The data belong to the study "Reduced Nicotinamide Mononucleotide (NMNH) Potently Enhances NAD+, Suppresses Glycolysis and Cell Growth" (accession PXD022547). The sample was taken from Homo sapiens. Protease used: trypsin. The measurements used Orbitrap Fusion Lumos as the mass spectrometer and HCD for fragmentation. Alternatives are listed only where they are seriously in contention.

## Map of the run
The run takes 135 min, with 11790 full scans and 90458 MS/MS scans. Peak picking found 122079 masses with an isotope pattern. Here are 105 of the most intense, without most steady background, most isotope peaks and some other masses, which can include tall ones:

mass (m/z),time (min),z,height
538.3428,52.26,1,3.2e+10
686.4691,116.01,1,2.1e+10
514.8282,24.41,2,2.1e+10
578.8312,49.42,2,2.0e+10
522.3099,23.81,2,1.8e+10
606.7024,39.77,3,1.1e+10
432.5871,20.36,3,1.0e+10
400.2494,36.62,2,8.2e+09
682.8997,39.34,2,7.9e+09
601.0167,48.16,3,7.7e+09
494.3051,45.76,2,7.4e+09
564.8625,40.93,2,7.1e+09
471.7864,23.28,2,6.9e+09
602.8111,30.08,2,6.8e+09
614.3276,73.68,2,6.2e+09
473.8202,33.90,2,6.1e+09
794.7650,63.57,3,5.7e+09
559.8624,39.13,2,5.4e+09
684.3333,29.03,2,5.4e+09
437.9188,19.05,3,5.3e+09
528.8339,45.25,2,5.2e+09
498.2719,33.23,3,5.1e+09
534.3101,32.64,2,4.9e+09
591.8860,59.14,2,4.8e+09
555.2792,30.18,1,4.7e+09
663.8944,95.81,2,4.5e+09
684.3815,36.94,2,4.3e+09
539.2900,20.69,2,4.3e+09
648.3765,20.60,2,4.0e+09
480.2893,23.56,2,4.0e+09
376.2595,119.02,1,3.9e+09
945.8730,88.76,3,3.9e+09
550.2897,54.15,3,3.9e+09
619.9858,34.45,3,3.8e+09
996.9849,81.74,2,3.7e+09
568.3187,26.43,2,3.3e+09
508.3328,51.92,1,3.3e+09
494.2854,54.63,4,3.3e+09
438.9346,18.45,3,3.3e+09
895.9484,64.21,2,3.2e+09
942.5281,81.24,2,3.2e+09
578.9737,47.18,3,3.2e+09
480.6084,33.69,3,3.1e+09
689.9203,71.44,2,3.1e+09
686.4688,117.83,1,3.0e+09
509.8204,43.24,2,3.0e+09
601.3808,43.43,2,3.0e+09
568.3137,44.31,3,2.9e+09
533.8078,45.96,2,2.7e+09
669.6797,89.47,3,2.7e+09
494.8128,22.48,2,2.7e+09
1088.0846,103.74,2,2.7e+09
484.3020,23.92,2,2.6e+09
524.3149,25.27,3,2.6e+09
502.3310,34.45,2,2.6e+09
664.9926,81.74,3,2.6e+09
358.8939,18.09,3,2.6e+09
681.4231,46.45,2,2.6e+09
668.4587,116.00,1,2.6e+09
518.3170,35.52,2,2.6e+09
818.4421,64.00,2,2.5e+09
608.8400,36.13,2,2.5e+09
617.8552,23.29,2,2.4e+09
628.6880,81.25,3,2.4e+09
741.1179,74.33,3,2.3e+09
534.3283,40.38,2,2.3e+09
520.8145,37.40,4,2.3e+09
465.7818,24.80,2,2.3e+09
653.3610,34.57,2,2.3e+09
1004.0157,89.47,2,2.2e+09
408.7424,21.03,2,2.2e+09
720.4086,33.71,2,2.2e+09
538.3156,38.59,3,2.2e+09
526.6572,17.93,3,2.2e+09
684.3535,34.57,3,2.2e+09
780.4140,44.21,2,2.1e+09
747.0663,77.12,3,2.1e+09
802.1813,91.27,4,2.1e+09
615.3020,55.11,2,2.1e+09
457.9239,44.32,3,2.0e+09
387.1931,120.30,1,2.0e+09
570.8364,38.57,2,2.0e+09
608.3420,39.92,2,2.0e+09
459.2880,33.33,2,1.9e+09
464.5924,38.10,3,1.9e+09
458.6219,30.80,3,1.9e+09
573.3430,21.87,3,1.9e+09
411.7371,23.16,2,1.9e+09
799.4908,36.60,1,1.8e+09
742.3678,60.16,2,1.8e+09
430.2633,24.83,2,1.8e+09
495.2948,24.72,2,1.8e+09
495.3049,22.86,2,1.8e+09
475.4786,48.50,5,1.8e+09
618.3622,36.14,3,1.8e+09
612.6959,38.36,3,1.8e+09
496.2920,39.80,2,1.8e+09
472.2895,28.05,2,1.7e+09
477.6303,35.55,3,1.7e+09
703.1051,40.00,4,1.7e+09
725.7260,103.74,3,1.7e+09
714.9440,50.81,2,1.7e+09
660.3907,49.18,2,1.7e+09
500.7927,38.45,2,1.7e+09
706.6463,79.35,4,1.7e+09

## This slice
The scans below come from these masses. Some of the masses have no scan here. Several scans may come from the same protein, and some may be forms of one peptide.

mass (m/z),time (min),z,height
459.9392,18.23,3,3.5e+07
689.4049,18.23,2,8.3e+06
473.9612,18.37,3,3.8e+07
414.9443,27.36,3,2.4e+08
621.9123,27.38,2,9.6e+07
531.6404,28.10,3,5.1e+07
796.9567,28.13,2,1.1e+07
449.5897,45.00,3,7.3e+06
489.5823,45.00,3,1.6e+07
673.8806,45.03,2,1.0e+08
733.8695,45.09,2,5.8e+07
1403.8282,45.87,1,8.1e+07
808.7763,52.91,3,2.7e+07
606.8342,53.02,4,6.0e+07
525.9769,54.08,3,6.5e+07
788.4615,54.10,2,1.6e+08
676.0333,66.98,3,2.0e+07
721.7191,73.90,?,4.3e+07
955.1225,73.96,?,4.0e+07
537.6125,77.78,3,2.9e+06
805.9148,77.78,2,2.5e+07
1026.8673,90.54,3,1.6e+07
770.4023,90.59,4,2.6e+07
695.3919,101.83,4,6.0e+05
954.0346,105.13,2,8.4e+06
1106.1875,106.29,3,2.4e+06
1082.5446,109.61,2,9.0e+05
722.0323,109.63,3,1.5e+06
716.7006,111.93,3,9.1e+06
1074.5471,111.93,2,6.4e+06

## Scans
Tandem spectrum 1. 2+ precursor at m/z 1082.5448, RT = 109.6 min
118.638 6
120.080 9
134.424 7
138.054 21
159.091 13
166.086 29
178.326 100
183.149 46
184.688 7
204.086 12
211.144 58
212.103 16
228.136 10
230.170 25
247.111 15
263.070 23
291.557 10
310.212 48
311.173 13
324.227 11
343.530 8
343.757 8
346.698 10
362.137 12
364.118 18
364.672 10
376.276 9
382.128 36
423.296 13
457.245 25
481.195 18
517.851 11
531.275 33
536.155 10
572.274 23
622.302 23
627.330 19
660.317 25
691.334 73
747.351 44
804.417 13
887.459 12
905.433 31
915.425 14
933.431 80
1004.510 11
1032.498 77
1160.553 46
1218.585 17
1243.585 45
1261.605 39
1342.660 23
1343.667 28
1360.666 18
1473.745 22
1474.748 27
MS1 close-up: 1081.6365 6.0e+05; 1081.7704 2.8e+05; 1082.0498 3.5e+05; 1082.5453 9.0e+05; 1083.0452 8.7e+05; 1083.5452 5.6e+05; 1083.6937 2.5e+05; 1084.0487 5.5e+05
Assigned peaks:
mz,ion
382.13,y3 +M[Oxidation]DT
481.20,y4 +V
691.33,y6 +PL
804.42,y7 +L
531.28,b2 +[TMT6plex]-WD
660.32,b3 +E
747.35,b4 +S
933.43,b5 +W
1032.50,b6 +V
1160.55,b7 +Q
1261.61,b8 +T
1360.67,b9 +V
1473.75,b10 +L
364.12,y3-H2O
627.33,y6-CH4SO
915.43,b5-H2O
1243.59,b8-H2O
1342.66,b9-H2O
905.43,a5
1004.51,a6
183.15,int. LP-CO
211.14,int. LP
228.14,int. VQ
247.11,int. VM[Oxidation]
263.07,int. M[Oxidation]D
310.21,int. VLP
324.23,int. LPL
362.14,int. VM[Oxidation]D
423.30,int. VLPL
457.25,int. PLVM[Oxidation]
572.27,int. PLVM[Oxidation]D
159.09,imm. W
230.17,tag ion
1343.67,b9-H2O isotope
1474.75,b10 isotope
First choice: [TMT6plex]-WDESWVQTVLPLVM[Oxidation]DT
Estimated probability: 99%
From: Chitobiosyldiphosphodolichol beta-mannosyltransferase (ALG1, Q9BT22)

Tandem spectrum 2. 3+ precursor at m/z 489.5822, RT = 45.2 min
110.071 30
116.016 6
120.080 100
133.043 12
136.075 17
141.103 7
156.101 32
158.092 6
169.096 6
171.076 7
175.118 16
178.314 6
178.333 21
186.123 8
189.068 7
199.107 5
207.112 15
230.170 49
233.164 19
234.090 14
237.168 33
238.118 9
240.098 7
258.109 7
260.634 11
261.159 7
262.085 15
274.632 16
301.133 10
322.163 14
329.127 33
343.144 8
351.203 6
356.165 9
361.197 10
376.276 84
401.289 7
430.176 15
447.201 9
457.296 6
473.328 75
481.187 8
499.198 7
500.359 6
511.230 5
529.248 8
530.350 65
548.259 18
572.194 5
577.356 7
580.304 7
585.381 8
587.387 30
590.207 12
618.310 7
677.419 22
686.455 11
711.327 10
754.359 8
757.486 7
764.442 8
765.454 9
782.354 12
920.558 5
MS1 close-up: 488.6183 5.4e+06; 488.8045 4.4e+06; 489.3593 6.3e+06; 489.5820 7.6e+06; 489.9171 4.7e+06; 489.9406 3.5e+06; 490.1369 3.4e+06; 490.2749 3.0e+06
Assigned peaks:
mz,ion
376.28,y1 +K[TMT6plex]
473.33,y2 +P
237.17,y2++
530.35,y3 +G
677.42,y4 +F
262.09,b2 +C[Carbamidomethyl]T
430.18,b4 +PA
590.21,b5 +C[Carbamidomethyl]
572.19,b5-H2O
133.04,a1
234.09,a2
141.10,int. PA-CO
169.10,int. PA
199.11,int. TP
329.13,int. PAC[Carbamidomethyl]
529.25,int. PAC[Carbamidomethyl]IS
120.08,imm. F
230.17,tag ion
First choice: C[Carbamidomethyl]TPAC[Carbamidomethyl]ISFGPK[TMT6plex]
Estimated probability: 99%
From: Heat shock 70 kDa protein 4 (HSPA4, P34932)

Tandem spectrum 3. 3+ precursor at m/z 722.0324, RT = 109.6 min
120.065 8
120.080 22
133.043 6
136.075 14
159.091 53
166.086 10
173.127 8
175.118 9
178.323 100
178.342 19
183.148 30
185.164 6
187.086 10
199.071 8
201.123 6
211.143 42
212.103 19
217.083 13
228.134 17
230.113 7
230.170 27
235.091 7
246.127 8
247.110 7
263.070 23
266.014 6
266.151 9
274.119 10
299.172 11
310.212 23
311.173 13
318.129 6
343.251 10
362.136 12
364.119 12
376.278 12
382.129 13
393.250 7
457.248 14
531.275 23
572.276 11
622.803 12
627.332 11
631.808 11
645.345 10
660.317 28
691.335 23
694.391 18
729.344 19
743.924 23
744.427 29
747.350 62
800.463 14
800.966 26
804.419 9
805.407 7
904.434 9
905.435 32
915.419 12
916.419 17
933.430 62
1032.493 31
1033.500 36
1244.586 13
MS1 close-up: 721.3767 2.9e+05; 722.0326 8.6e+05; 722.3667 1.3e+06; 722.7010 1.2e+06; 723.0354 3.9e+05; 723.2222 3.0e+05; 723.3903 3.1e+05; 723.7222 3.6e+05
The same neutral mass as scan 1, at another charge and at about the same time. The peaks in common include scan 1's b2, b3, b4, b5, b6, y3, y6 and y7.
Assigned peaks:
mz,ion
120.07,y1 +T
235.09,y2 +D
382.13,y3 +M[Oxidation]
691.34,y6 +PLV
804.42,y7 +L
531.28,b2 +[TMT6plex]-WD
660.32,b3 +E
747.35,b4 +S
933.43,b5 +W
1032.49,b6 +V
217.08,y2-H2O
318.13,y3-CH4SO
364.12,y3-H2O
627.33,y6-CH4SO
729.34,b4-H2O
915.42,b5-H2O
1244.59,b8-NH3
905.44,a5
310.21,int. VLP
362.14,int. VM[Oxidation]D
457.25,int. PLVM[Oxidation]
572.28,int. PLVM[Oxidation]D
159.09,imm. W
230.17,tag ion
1033.50,b6 isotope
First choice: [TMT6plex]-WDESWVQTVLPLVM[Oxidation]DT
Estimated probability: 99%
From: Chitobiosyldiphosphodolichol beta-mannosyltransferase (ALG1, Q9BT22)

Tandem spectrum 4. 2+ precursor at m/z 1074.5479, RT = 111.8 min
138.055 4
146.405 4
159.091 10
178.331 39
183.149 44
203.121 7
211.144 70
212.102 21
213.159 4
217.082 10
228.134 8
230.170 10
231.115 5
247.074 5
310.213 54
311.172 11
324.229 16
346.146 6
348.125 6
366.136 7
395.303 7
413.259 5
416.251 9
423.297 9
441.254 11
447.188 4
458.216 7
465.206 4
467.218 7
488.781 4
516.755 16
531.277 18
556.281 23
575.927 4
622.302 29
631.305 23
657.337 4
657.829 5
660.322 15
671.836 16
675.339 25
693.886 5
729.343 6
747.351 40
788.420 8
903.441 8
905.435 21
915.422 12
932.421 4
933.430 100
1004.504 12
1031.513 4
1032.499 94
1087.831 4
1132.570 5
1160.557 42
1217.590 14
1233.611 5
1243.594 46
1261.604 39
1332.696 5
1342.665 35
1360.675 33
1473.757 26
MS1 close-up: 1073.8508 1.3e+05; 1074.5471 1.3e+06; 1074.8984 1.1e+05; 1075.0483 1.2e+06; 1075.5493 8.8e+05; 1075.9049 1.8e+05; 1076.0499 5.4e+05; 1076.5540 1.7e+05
Relative to scan 1, the neutral mass is about 15.99 Da lighter. The peaks in common include that scan's b3, b4, b5, b6, b7, b8, b9 and b10. Shifted by that mass: scan 1's y3 to 366.14, y4 to 465.21, y6 to 675.34, y7 to 788.42.
Assigned peaks:
mz,ion
366.14,y3 +MDT
465.21,y4 +V
675.34,y6 +PL
788.42,y7 +L
416.25,b1 +[TMT6plex]-W
531.28,b2 +D
660.32,b3 +E
747.35,b4 +S
933.43,b5 +W
1032.50,b6 +V
1160.56,b7 +Q
1261.60,b8 +T
1360.68,b9 +V
1473.76,b10 +L
217.08,y2-H2O
348.13,y3-H2O
447.19,y4-H2O
729.34,b4-H2O
915.42,b5-H2O
1243.59,b8-H2O
1342.67,b9-H2O
905.44,a5
1004.50,a6
1132.57,a7
1233.61,a8
183.15,int. LP-CO
203.12,int. VM-CO
211.14,int. LP
213.16,int. VL
228.13,int. VQ
231.12,int. VM
247.07,int. MD
310.21,int. VLP
324.23,int. LPL
346.15,int. VMD
423.30,int. VLPL
441.25,int. PLVM
556.28,int. PLVMD
159.09,imm. W
230.17,tag ion
First choice: [TMT6plex]-WDESWVQTVLPLVMDT
Estimated probability: 99%
From: Chitobiosyldiphosphodolichol beta-mannosyltransferase (ALG1, Q9BT22)

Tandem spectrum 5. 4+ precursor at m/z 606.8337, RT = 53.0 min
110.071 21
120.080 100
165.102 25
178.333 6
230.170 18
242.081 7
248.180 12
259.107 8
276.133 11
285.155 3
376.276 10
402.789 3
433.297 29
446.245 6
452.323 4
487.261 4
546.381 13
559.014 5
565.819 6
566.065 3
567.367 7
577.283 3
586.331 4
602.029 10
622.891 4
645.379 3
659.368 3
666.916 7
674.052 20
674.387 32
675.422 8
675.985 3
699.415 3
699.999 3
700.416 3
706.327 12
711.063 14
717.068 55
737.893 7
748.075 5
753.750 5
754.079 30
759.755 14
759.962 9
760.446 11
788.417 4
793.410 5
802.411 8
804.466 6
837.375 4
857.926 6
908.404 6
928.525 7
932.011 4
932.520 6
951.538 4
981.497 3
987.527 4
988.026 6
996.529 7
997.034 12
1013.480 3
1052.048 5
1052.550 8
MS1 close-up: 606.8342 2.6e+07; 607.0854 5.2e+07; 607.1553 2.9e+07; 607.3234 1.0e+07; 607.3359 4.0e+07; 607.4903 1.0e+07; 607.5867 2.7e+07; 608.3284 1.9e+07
Assigned peaks:
mz,ion
376.28,y1 +K[TMT6plex]
433.30,y2 +G
546.38,y3 +L
675.42,y4 +E
804.47,y5 +E
951.54,y6 +F
759.96,y9++ +PK[TMT6plex]L
559.01,y10+++ +R
602.03,y11+++ +E
674.05,y13+++ +SE
717.07,y14+++ +E
759.76,y15+++ +Q
276.13,b2 +FQ
259.11,b2-NH3
802.41,b11-NH3++
120.08,imm. F
230.17,tag ion
674.39,y13+++ isotope
First choice: FQESEERPK[TMT6plex]LFEELGK[TMT6plex]
Estimated probability: 99%
From: Heat shock 70 kDa protein 4 (HSPA4, P34932)

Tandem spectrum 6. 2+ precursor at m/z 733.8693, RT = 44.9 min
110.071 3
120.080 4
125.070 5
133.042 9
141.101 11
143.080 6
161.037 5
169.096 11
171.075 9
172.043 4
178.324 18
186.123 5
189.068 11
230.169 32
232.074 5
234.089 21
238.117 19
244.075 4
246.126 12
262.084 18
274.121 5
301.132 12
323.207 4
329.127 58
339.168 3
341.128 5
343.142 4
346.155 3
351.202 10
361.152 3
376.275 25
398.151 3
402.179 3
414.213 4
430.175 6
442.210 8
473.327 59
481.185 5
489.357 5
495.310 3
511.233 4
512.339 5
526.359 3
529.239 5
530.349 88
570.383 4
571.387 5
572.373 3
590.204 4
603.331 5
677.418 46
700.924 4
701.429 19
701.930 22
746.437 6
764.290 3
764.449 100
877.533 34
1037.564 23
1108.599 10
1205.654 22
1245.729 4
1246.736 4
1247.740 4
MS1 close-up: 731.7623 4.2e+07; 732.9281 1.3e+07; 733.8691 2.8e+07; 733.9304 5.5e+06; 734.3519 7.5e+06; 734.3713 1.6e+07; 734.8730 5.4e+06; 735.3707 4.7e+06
The same neutral mass as scan 2, at another charge and at about the same time. The peaks in common include scan 2's b2, b4, b5, y1, y2, y3 and y4.
Assigned peaks:
mz,ion
376.28,y1 +K[TMT6plex]
473.33,y2 +P
530.35,y3 +G
677.42,y4 +F
764.45,y5 +S
877.53,y6 +I
1037.56,y7 +C[Carbamidomethyl]
1108.60,y8 +A
1205.65,y9 +P
603.33,y9++
262.08,b2 +C[Carbamidomethyl]T
430.18,b4 +PA
590.20,b5 +C[Carbamidomethyl]
512.34,y3-H2O
746.44,y5-H2O
244.08,b2-H2O
341.13,b3-H2O
133.04,a1
234.09,a2
402.18,a4
141.10,int. PA-CO
169.10,int. PA
232.07,int. AC[Carbamidomethyl]
246.13,int. C[Carbamidomethyl]I-CO
274.12,int. C[Carbamidomethyl]I
329.13,int. PAC[Carbamidomethyl]
343.14,int. C[Carbamidomethyl]IS-H2O
361.15,int. C[Carbamidomethyl]IS
442.21,int. PAC[Carbamidomethyl]I
529.24,int. PAC[Carbamidomethyl]IS
120.08,imm. F
230.17,tag ion
First choice: C[Carbamidomethyl]TPAC[Carbamidomethyl]ISFGPK[TMT6plex]
Estimated probability: 99%
From: Heat shock 70 kDa protein 4 (HSPA4, P34932)

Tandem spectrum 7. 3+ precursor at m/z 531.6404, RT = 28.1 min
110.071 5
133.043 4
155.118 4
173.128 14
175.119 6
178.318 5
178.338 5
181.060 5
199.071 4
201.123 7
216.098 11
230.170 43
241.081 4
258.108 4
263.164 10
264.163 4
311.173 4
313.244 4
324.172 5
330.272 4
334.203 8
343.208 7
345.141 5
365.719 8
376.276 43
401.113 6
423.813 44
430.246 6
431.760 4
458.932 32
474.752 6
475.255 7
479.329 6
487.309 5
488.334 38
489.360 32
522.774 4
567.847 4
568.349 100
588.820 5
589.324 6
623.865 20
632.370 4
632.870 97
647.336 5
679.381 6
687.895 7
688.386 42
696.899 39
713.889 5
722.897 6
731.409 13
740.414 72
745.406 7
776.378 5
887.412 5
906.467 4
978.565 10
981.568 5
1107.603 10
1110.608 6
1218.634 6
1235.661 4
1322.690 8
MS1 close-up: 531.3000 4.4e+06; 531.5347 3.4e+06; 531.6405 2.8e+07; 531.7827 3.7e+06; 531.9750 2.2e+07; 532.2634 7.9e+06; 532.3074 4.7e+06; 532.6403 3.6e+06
Assigned peaks:
mz,ion
376.28,y1 +K[TMT6plex]
489.36,y2 +L
423.81,y3++ +K[TMT6plex]
488.33,y4++ +E
568.35,y5++ +C[Carbamidomethyl]
632.87,y6++ +E
696.90,y7++ +Q
740.41,y8++ +S
201.12,b2 +LS
479.33,y4-H2O++
623.87,y6-H2O++
687.90,y7-H2O++
688.39,y7-NH3++
731.41,y8-H2O++
311.17,b3-H2O
173.13,a2
216.10,int. SQ
258.11,int. QE
345.14,int. SQE
487.31,int. EK[TMT6plex]
647.34,int. C[Carbamidomethyl]EK[TMT6plex]
776.38,int. EC[Carbamidomethyl]EK[TMT6plex]
133.04,imm. C(cam)
230.17,tag ion
First choice: LSQEC[Carbamidomethyl]EK[TMT6plex]LK[TMT6plex]
Estimated probability: 99%
From: Heat shock 70 kDa protein 4 (HSPA4, P34932)

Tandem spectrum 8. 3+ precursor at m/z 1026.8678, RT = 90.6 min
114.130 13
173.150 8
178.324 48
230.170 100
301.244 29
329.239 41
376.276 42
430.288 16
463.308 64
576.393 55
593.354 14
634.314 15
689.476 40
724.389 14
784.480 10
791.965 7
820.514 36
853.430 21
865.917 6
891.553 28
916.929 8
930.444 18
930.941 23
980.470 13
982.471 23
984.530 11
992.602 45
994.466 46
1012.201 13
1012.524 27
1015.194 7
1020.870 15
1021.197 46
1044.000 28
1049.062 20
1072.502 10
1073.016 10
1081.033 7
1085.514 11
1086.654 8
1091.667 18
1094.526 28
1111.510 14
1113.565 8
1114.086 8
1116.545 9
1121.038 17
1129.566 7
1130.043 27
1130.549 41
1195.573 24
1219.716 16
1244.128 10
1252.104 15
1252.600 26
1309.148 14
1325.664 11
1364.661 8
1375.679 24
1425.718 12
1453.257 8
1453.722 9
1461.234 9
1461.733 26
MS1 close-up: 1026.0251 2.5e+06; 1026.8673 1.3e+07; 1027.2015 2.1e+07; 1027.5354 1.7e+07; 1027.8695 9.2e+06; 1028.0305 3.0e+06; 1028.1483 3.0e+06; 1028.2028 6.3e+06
Assigned peaks:
mz,ion
376.28,y1 +K[TMT6plex]
463.31,y2 +S
576.39,y3 +L
689.48,y4 +L
820.51,y5 +M
891.55,y6 +A
992.60,y7 +T
1091.67,y8 +V
1219.72,y9 +Q
1049.06,y16++
1375.68,y21++
329.24,b1 +[TMT6plex]-V
430.29,b2 +T
593.35,b3 +Y
724.39,b4 +M
853.43,b5 +E
982.47,b6 +E
1111.51,b7 +E
634.31,b8++ +R
865.92,b12++
930.44,b13++ +E
994.47,b14++ +Q
1044.00,b15++ +V
1094.53,b16++ +T
1130.04,b17++ +A
1195.57,b18++ +M
1252.10,b19++ +L
1085.51,b16-H2O++
1121.04,b17-H2O++
301.24,a1
1020.87,prec-H2O+++
1021.20,prec-NH3+++
230.17,tag ion
930.94,b13++ isotope
1130.55,b17++ isotope
1252.60,b19++ isotope
First choice: [TMT6plex]-VTYMEEERNFTTEQVTAMLLSK[TMT6plex]
Estimated probability: 99%
From: Heat shock 70 kDa protein 4 (HSPA4, P34932)

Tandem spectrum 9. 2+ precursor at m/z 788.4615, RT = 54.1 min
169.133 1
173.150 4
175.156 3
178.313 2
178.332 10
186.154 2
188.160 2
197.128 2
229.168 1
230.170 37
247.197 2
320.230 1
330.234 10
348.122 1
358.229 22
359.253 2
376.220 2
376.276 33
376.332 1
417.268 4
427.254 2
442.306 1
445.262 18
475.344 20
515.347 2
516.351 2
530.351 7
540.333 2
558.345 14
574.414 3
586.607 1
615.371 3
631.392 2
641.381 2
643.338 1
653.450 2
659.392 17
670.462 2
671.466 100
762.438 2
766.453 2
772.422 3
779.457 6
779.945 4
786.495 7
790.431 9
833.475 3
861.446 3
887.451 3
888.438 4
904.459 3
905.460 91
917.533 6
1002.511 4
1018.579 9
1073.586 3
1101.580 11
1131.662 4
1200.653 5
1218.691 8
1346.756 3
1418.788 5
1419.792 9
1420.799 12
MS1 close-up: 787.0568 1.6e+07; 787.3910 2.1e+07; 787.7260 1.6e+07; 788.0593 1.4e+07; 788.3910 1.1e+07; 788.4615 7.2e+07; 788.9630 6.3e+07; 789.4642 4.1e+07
Assigned peaks:
mz,ion
376.28,y1 +K[TMT6plex]
475.34,y2 +V
574.41,y3 +V
671.47,y4 +P
786.50,y5 +D
917.53,y6 +M
1018.58,y7 +T
1131.66,y8 +L
1218.69,y9 +S
358.23,b1 +[TMT6plex]-Q
445.26,b2 +S
558.35,b3 +L
659.39,b4 +T
790.43,b5 +M
905.46,b6 +D
1002.51,b7 +P
1101.58,b8 +V
1200.65,b9 +V
359.25,y1-NH3
427.25,b2-H2O
540.33,b3-H2O
641.38,b4-H2O
772.42,b5-H2O
887.45,b6-H2O
888.44,b6-NH3
330.23,a1
417.27,a2
530.35,a3
762.44,a5
1073.59,a8
779.46,prec-H2O++
779.95,prec-NH3++
169.13,int. PV-CO
197.13,int. PV
348.12,int. TMD
230.17,tag ion
First choice: [TMT6plex]-QSLTMDPVVK[TMT6plex]
Estimated probability: 99%
From: Heat shock 70 kDa protein 4 (HSPA4, P34932)

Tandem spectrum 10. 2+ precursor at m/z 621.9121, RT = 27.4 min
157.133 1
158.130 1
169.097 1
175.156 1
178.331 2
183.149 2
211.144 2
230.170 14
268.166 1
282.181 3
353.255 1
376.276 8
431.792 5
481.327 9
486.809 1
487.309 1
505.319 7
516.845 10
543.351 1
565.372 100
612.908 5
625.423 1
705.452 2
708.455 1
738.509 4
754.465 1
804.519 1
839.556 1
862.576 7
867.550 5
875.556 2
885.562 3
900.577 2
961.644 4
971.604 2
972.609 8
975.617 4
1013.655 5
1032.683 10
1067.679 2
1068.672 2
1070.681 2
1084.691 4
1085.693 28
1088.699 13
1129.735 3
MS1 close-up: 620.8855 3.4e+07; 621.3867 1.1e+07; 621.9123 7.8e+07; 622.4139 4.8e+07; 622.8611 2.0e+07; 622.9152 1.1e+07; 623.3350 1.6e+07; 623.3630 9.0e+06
Assigned peaks:
mz,ion
376.28,y1 +K[TMT6plex]
505.32,y2 +E
862.58,y3 +K[TMT6plex]
961.64,y4 +V
481.33,y4++
1032.68,y5 +A
516.85,y5++
1129.74,y6 +P
565.37,y6++
211.14,b2 +IP
282.18,b3 +A
738.51,b5 +VK[TMT6plex]
867.55,b6 +E
487.31,y2-H2O
183.15,a2
839.56,a6
612.91,prec-H2O++
169.10,int. PA
268.17,int. PAV
625.42,int. PAVK[TMT6plex]
754.47,int. PAVK[TMT6plex]E
230.17,tag ion
First choice: IPAVK[TMT6plex]EK[TMT6plex]
Estimated probability: 99%
From: Heat shock 70 kDa protein 4 (HSPA4, P34932)

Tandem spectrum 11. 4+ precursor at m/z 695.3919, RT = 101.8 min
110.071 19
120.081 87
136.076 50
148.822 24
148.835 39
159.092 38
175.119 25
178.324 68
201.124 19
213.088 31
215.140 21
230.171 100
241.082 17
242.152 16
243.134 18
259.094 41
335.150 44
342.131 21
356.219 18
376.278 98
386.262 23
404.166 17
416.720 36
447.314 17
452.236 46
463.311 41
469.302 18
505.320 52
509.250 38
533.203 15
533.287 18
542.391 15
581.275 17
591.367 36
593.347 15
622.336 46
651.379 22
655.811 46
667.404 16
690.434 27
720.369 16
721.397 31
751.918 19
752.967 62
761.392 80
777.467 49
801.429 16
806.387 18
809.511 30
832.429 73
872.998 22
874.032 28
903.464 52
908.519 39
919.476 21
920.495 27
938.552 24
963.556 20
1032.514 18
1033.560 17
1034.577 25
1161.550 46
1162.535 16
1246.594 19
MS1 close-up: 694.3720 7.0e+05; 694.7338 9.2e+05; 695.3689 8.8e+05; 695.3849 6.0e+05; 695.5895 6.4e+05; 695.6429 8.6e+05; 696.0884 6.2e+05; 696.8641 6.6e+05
Assigned peaks:
mz,ion
463.31,y2 +K[TMT6plex]S
591.37,y3 +Q
690.43,y4 +V
777.47,y5 +S
963.56,y6 +W
1034.58,y7 +A
752.97,y9++ +IK[TMT6plex]
809.51,y10++ +I
874.03,y11++ +E
938.55,y12++ +E
533.29,b3 +[TMT6plex]-DST
761.39,b5 +LD
832.43,b6 +A
903.46,b7 +A
1032.51,b8 +E
1161.55,b9 +E
873.00,b12++ +IIK[TMT6plex]
908.52,b13++ +A
356.22,int. EII
542.39,int. IK[TMT6plex]A
159.09,imm. W
230.17,tag ion
First choice: [TMT6plex]-DSTLDAAEEIIK[TMT6plex]AWSVQK[TMT6plex]S
Estimated probability: 99%
From: Kynurenine--oxoglutarate transaminase 3 (KYAT3, Q6YP21)

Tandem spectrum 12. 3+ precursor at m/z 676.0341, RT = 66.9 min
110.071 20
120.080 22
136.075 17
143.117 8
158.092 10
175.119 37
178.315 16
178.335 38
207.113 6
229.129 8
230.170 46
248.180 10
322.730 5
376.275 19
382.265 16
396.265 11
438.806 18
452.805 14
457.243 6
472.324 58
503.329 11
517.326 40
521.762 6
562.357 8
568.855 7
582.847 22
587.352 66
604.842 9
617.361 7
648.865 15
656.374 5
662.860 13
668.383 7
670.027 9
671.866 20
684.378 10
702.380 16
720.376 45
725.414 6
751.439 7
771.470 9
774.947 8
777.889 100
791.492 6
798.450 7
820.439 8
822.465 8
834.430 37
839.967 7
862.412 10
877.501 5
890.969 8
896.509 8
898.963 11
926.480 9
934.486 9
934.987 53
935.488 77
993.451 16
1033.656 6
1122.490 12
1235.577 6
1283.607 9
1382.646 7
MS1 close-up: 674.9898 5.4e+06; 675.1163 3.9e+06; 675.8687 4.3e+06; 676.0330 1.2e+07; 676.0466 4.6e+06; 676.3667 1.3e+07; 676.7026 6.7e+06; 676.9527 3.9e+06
Assigned peaks:
mz,ion
175.12,y1 +R
472.32,y4 +LLA
587.35,y5 +D
702.38,y6 +N[Deamidated]
862.41,y7 +C[Carbamidomethyl]
993.45,y8 +M
1122.49,y9 +E
1235.58,y10 +L
1382.65,y11 +F
322.73,b2++ +[TMT6plex]-GK[TMT6plex]
396.27,b3++ +F
452.81,b4++ +L
517.33,b5++ +E
582.85,b6++ +M
662.86,b7++ +C[Carbamidomethyl]
720.38,b8++ +N[Deamidated]
777.89,b9++ +D
834.43,b10++ +L
890.97,b11++ +L
158.09,y1-NH3
229.13,y2-NH3
670.03,prec-H2O+++
120.08,imm. F
230.17,tag ion
First choice: [TMT6plex]-GK[TMT6plex]FLEMC[Carbamidomethyl]N[Deamidated]DLLAR
Estimated probability: 99%
From: Heat shock 70 kDa protein 4 (HSPA4, P34932)

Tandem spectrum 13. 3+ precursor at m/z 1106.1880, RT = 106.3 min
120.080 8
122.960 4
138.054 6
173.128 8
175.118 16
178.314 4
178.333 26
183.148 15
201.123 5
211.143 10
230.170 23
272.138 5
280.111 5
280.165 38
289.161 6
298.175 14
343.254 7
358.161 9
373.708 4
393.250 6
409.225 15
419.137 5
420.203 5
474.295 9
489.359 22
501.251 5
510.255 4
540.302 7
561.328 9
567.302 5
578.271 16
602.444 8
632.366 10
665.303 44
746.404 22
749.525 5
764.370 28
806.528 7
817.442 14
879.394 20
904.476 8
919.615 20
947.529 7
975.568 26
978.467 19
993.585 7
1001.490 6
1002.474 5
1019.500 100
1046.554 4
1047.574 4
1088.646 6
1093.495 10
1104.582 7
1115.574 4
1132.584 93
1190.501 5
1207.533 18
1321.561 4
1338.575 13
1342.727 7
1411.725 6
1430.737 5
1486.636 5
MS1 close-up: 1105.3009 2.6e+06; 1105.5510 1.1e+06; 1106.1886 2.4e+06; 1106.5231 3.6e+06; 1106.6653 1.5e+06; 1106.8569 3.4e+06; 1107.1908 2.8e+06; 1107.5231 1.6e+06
Assigned peaks:
mz,ion
175.12,y1 +R
289.16,y2 +N
420.20,y3 +M
578.27,y5 +GT
665.30,y6 +S
764.37,y7 +V
879.39,y8 +D
978.47,y9 +V
1093.50,y10 +D
1207.53,y11 +N
1338.58,y12 +M
343.25,b1 +[TMT6plex]-L
474.30,b2 +M
561.33,b3 +S
632.37,b4 +A
746.40,b5 +N
817.44,b6 +A
904.48,b7 +S
1019.50,b8 +D
1132.58,b9 +L
1342.73,b11 +PL
272.14,y2-NH3
1190.50,y11-NH3
1321.56,y12-NH3
1001.49,b8-H2O
1002.47,b8-NH3
173.13,int. LS-CO
183.15,int. LP-CO
201.12,int. LS
211.14,int. LP
280.17,int. PLS-H2O
298.18,int. PLS
540.30,int. PLSIE
120.08,imm. F
230.17,tag ion
First choice: [TMT6plex]-LMSANASDLPLSIEC[Carbamidomethyl]FMNDVDVSGTMNR
Estimated probability: 99%
From: Heat shock 70 kDa protein 4 (HSPA4, P34932)

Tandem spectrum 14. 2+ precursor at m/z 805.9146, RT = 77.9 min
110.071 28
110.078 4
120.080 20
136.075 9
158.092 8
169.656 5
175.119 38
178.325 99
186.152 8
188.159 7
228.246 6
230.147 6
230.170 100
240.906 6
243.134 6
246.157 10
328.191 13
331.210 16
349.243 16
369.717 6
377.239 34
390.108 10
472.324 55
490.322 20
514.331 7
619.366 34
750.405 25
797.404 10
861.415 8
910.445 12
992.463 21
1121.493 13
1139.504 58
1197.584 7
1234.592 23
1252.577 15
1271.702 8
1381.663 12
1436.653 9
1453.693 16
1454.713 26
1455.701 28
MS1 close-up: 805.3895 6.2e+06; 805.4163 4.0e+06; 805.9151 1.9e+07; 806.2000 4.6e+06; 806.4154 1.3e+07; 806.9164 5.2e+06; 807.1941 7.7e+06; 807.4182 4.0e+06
Assigned peaks:
mz,ion
175.12,y1 +R
246.16,y2 +A
472.32,y4 +LL
992.46,y8
1234.59,y10 +LE
377.24,b1 +[TMT6plex]-F
490.32,b2 +L
619.37,b3 +E
750.41,b4 +M
1139.50,b7 +C[Carbamidomethyl]ND
1252.58,b8 +L
158.09,y1-NH3
349.24,a1
797.40,prec-NH3++
243.13,int. LE
390.11,int. C[Carbamidomethyl]ND
120.08,imm. F
230.17,tag ion
First choice: [TMT6plex]-FLEMC[Carbamidomethyl]NDLLAR
Estimated probability: 99%
From: Heat shock 70 kDa protein 4 (HSPA4, P34932)

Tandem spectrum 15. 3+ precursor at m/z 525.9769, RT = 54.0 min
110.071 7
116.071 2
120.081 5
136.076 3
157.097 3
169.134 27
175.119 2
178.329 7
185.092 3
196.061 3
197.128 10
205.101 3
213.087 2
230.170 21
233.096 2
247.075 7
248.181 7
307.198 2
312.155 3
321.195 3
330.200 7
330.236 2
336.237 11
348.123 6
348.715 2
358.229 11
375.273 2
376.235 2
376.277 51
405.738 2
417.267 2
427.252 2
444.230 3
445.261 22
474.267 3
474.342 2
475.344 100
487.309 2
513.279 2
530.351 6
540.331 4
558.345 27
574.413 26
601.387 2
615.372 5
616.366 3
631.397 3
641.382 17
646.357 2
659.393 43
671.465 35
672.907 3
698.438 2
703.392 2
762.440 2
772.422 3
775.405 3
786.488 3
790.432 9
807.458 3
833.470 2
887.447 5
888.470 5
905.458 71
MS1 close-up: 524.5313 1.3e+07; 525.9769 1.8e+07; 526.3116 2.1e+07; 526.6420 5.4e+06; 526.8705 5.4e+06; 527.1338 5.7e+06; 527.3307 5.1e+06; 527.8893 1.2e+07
The same neutral mass as scan 9, in a different charge state and at about the same time. Recurring here: that scan's b4, b5, b6, y1, y2, y3, y4 and y5.
Assigned peaks:
mz,ion
376.28,y1 +K[TMT6plex]
475.34,y2 +V
574.41,y3 +V
671.47,y4 +P
336.24,y4++
786.49,y5 +D
358.23,b1 +[TMT6plex]-Q
445.26,b2 +S
558.35,b3 +L
659.39,b4 +T
790.43,b5 +M
905.46,b6 +D
427.25,b2-H2O
540.33,b3-H2O
641.38,b4-H2O
772.42,b5-H2O
887.45,b6-H2O
330.24,a1
417.27,a2
530.35,a3
631.40,a4
762.44,a5
169.13,int. PV-CO
185.09,int. DP-CO
197.13,int. PV
205.10,int. TM-CO
213.09,int. DP
233.10,int. TM
247.08,int. MD
312.16,int. DPV
348.12,int. TMD
230.17,tag ion
First choice: [TMT6plex]-QSLTMDPVVK[TMT6plex]
Estimated probability: 99%
From: Heat shock 70 kDa protein 4 (HSPA4, P34932)

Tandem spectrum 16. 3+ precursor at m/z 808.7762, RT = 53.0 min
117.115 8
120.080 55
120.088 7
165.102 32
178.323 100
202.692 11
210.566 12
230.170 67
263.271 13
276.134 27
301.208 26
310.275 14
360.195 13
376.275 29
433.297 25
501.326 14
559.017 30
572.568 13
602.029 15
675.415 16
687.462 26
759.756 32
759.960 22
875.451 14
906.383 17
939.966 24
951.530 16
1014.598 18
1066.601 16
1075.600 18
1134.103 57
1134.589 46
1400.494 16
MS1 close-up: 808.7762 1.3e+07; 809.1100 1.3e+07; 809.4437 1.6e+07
Same neutral mass as scan 5, at another charge and at about the same time. Recurring here: that scan's b2, y1, y2, y4, y6 and y9++.
Assigned peaks:
mz,ion
376.28,y1 +K[TMT6plex]
433.30,y2 +G
675.42,y4 +EL
951.53,y6 +FE
759.96,y9++ +PK[TMT6plex]L
276.13,b2 +FQ
906.38,b7
875.45,b12++
939.97,b13++ +E
1066.60,y14-NH3++
120.08,imm. F
230.17,tag ion
First choice: FQESEERPK[TMT6plex]LFEELGK[TMT6plex]
Estimated probability: 90%
From: Heat shock 70 kDa protein 4 (HSPA4, P34932)

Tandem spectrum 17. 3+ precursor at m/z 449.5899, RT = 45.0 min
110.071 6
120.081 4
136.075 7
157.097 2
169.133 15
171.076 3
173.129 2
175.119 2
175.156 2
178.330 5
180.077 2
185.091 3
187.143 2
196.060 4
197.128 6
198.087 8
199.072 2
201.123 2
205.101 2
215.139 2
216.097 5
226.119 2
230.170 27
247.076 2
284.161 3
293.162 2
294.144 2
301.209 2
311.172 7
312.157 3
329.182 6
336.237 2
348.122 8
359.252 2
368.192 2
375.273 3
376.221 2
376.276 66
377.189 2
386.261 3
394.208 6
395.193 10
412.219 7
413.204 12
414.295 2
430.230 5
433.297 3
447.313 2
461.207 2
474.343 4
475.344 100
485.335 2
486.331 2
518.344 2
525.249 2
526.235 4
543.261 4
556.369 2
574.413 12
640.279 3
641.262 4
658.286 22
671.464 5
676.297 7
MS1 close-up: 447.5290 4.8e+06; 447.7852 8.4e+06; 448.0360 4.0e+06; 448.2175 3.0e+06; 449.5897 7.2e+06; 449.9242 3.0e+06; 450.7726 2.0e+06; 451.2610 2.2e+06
Compared with scan 9, the neutral mass is about 229.16 Da lighter. Shared peaks include that scan's y1, y2, y3 and y4. Shifted by that mass: that scan's b2 to 216.10, b3 to 329.18, b4 to 430.23, b6 to 676.30.
Assigned peaks:
mz,ion
376.28,y1 +K[TMT6plex]
475.34,y2 +V
574.41,y3 +V
671.46,y4 +P
336.24,y4++
216.10,b2 +QS
329.18,b3 +L
430.23,b4 +T
676.30,b6 +MD
359.25,y1-NH3
198.09,b2-H2O
199.07,b2-NH3
311.17,b3-H2O
312.16,b3-NH3
412.22,b4-H2O
413.20,b4-NH3
543.26,b5-H2O
658.29,b6-H2O
169.13,int. PV-CO
173.13,int. SL-CO
187.14,int. LT-CO
197.13,int. PV
201.12,int. SL
215.14,int. LT
247.08,int. MD
348.12,int. TMD
461.21,int. LTMD
230.17,tag ion
First choice: QSLTMDPVVK[TMT6plex]
Estimated probability: 99%
From: Heat shock 70 kDa protein 4 (HSPA4, P34932)

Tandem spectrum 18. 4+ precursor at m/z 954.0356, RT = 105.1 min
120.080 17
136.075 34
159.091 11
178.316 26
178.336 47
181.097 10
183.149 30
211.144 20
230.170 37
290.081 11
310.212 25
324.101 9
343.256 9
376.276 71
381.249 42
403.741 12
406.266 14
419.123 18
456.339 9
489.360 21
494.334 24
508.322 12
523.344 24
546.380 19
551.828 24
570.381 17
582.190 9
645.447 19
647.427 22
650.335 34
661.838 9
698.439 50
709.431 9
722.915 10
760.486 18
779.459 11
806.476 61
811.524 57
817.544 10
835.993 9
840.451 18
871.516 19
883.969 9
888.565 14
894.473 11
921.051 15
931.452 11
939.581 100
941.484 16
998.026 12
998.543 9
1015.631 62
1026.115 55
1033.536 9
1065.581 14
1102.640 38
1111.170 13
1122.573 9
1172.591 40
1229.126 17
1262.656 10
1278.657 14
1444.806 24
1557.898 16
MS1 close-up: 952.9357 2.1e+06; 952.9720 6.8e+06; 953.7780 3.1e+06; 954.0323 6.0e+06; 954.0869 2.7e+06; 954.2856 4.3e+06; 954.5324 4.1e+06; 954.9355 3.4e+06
Assigned peaks:
mz,ion
376.28,y1 +K[TMT6plex]
489.36,y2 +I
546.38,y3 +G
647.43,y4 +T
817.54,y6 +GL
1015.63,y8 +PT
508.32,y8++
650.34,b4
1122.57,b8
840.45,b11++ +AEK[TMT6plex]
883.97,b12++ +S
941.48,b13++ +N[Deamidated]
998.03,b14++ +L
1033.54,b15++ +A
1172.59,b17++ +YD
1229.13,b18++ +I
1278.66,b19++ +V
120.08,imm. F
136.08,imm. Y
230.17,tag ion
First choice: [TMT6plex]-AFSDPFVEAEK[TMT6plex]SN[Deamidated]LAYDIVQLPTGLTGIK[TMT6plex] isolated at M+1
Estimated probability: 90%
From: Heat shock 70 kDa protein 4 (HSPA4, P34932)

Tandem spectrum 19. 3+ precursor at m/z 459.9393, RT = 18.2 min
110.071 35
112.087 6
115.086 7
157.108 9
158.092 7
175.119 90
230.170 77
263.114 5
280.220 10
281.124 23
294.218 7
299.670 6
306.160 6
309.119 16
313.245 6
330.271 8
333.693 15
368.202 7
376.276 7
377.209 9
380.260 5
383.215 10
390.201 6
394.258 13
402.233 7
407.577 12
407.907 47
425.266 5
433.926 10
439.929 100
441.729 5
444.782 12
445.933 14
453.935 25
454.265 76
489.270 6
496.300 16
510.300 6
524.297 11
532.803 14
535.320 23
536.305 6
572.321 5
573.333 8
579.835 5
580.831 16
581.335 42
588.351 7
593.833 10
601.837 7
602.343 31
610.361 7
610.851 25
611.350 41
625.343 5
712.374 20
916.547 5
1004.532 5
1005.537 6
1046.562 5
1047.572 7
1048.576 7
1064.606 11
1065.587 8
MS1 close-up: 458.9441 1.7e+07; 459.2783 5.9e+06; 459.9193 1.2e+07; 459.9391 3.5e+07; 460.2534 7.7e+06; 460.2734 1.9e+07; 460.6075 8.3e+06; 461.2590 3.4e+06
Assigned peaks:
mz,ion
175.12,y1 +R
294.22,b1++ +[TMT6plex]-K[TMT6plex]
394.26,b3++ +AE
916.55,b4 +E
1047.57,b5 +M
524.30,b5++
602.34,b6++ +R
157.11,y1-H2O
158.09,y1-NH3
593.83,b6-NH3++
453.94,prec-H2O+++
454.27,prec-NH3+++
112.09,imm. R-NH3
230.17,tag ion
1048.58,b5 isotope
First choice: [TMT6plex]-K[TMT6plex]AEEMRR
Estimated probability: 95%
From: DnaJ homolog subfamily C member 21 (DNAJC21, Q5F1R6)

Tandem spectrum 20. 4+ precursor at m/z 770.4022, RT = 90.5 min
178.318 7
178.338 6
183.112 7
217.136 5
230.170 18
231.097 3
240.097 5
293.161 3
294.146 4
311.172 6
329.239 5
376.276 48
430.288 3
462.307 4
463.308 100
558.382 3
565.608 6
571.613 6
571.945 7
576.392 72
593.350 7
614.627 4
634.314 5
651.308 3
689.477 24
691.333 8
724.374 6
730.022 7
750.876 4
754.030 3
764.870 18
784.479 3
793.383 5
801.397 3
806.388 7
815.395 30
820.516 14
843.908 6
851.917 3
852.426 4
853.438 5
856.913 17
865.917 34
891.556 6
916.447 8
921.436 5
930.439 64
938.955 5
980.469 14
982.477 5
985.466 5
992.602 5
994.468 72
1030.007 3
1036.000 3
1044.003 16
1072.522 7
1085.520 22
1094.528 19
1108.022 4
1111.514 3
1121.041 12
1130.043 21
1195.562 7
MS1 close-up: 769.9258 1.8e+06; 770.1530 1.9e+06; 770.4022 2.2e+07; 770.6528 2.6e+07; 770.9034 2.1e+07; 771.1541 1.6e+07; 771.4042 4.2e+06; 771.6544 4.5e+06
Same neutral mass as scan 8, in a different charge state and at about the same time. Recurring here: scan 8's b18++, y1, y2, y3, y4, y5, y6 and y7.
Assigned peaks:
mz,ion
376.28,y1 +K[TMT6plex]
463.31,y2 +S
576.39,y3 +L
689.48,y4 +L
820.52,y5 +M
891.56,y6 +A
992.60,y7 +T
329.24,b1 +[TMT6plex]-V
430.29,b2 +T
593.35,b3 +Y
853.44,b5 +ME
982.48,b6 +E
1111.51,b7 +E
634.31,b8++ +R
691.33,b9++ +N
764.87,b10++ +F
815.40,b11++ +T
865.92,b12++ +T
930.44,b13++ +E
994.47,b14++ +Q
1044.00,b15++ +V
1094.53,b16++ +T
1130.04,b17++ +A
1195.56,b18++ +M
558.38,y3-H2O
806.39,b11-H2O++
856.91,b12-H2O++
921.44,b13-H2O++
985.47,b14-H2O++
1085.52,b16-H2O++
1121.04,b17-H2O++
231.10,int. TE
230.17,tag ion
First choice: [TMT6plex]-VTYMEEERNFTTEQVTAMLLSK[TMT6plex]
Estimated probability: 99%
From: Heat shock 70 kDa protein 4 (HSPA4, P34932)

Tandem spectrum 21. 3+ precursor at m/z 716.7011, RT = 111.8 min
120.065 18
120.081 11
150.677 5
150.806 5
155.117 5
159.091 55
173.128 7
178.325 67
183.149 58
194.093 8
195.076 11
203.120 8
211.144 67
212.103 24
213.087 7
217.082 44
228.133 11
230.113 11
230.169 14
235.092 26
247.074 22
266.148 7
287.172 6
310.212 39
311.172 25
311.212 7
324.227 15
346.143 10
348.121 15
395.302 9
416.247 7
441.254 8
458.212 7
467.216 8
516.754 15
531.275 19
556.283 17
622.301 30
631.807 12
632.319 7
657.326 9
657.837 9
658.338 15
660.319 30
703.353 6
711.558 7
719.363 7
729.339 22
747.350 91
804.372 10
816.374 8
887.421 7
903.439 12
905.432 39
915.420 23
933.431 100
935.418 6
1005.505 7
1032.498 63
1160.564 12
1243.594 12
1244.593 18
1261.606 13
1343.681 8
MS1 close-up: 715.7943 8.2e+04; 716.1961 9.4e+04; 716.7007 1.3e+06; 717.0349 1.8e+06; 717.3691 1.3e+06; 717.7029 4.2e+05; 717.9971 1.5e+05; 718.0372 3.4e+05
Same neutral mass as scan 4, in a different charge state and at about the same time. Shared peaks include scan 4's b1, b2, b3, b4, b5, b6, b7 and b8.
Assigned peaks:
mz,ion
120.07,y1 +T
235.09,y2 +D
416.25,b1 +[TMT6plex]-W
531.28,b2 +D
660.32,b3 +E
747.35,b4 +S
933.43,b5 +W
1032.50,b6 +V
1160.56,b7 +Q
1261.61,b8 +T
217.08,y2-H2O
348.12,y3-H2O
657.33,y6-H2O
729.34,b4-H2O
915.42,b5-H2O
1243.59,b8-H2O
632.32,a3
905.43,a5
183.15,int. LP-CO
211.14,int. LP
212.10,int. QT-H2O
228.13,int. VQ
230.11,int. QT
247.07,int. MD
310.21,int. VLP
324.23,int. LPL
346.14,int. VMD
441.25,int. PLVM
556.28,int. PLVMD
159.09,imm. W
230.17,tag ion
1244.59,b8-H2O isotope
First choice: [TMT6plex]-WDESWVQTVLPLVMDT
Estimated probability: 99%
From: Chitobiosyldiphosphodolichol beta-mannosyltransferase (ALG1, Q9BT22)

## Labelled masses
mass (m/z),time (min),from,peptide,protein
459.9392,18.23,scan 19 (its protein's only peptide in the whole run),[TMT6plex]-K[TMT6plex]AEEMRR,DNAJC21 (rests on one peptide)
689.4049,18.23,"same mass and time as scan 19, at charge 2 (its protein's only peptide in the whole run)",[TMT6plex]-K[TMT6plex]AEEMRR,DNAJC21 (rests on one peptide)
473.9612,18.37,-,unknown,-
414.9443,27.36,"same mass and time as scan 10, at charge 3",IPAVK[TMT6plex]EK[TMT6plex],HSPA4
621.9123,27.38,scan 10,IPAVK[TMT6plex]EK[TMT6plex],HSPA4
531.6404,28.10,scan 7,LSQEC[Carbamidomethyl]EK[TMT6plex]LK[TMT6plex],HSPA4
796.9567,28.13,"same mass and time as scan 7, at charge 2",LSQEC[Carbamidomethyl]EK[TMT6plex]LK[TMT6plex],HSPA4
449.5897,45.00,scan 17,QSLTMDPVVK[TMT6plex],HSPA4
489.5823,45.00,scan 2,C[Carbamidomethyl]TPAC[Carbamidomethyl]ISFGPK[TMT6plex],HSPA4
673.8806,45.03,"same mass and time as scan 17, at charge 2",QSLTMDPVVK[TMT6plex],HSPA4
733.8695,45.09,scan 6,C[Carbamidomethyl]TPAC[Carbamidomethyl]ISFGPK[TMT6plex],HSPA4
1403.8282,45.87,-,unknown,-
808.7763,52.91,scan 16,FQESEERPK[TMT6plex]LFEELGK[TMT6plex],HSPA4
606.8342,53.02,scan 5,FQESEERPK[TMT6plex]LFEELGK[TMT6plex],HSPA4
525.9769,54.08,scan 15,[TMT6plex]-QSLTMDPVVK[TMT6plex],HSPA4
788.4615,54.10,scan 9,[TMT6plex]-QSLTMDPVVK[TMT6plex],HSPA4
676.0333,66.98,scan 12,[TMT6plex]-GK[TMT6plex]FLEMC[Carbamidomethyl]N[Deamidated]DLLAR,HSPA4
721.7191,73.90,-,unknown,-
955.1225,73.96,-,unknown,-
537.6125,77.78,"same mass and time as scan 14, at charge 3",[TMT6plex]-FLEMC[Carbamidomethyl]NDLLAR,HSPA4
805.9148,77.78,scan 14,[TMT6plex]-FLEMC[Carbamidomethyl]NDLLAR,HSPA4
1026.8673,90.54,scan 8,[TMT6plex]-VTYMEEERNFTTEQVTAMLLSK[TMT6plex],HSPA4
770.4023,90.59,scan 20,[TMT6plex]-VTYMEEERNFTTEQVTAMLLSK[TMT6plex],HSPA4
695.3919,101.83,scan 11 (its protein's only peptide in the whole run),[TMT6plex]-DSTLDAAEEIIK[TMT6plex]AWSVQK[TMT6plex]S,KYAT3 (rests on one peptide)
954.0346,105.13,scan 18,[TMT6plex]-AFSDPFVEAEK[TMT6plex]SN[Deamidated]LAYDIVQLPTGLTGIK[TMT6plex] isolated at M+1,HSPA4
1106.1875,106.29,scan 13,[TMT6plex]-LMSANASDLPLSIEC[Carbamidomethyl]FMNDVDVSGTMNR,HSPA4
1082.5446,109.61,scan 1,[TMT6plex]-WDESWVQTVLPLVM[Oxidation]DT,ALG1
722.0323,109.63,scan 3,[TMT6plex]-WDESWVQTVLPLVM[Oxidation]DT,ALG1
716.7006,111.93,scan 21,[TMT6plex]-WDESWVQTVLPLVMDT,ALG1
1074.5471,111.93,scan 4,[TMT6plex]-WDESWVQTVLPLVMDT,ALG1

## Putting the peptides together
- Scans 2, 5, 6, 7, 8, 9, 10, 12, 13, 14, 15, 16, 17, 18 and 20: 10 peptides of Heat shock 70 kDa protein 4 (HSPA4, P34932). These scans cover residues 34-44, 74-124, 266-274, 276-316, 347-353, 689-704 and 755-764 of its 840 residues.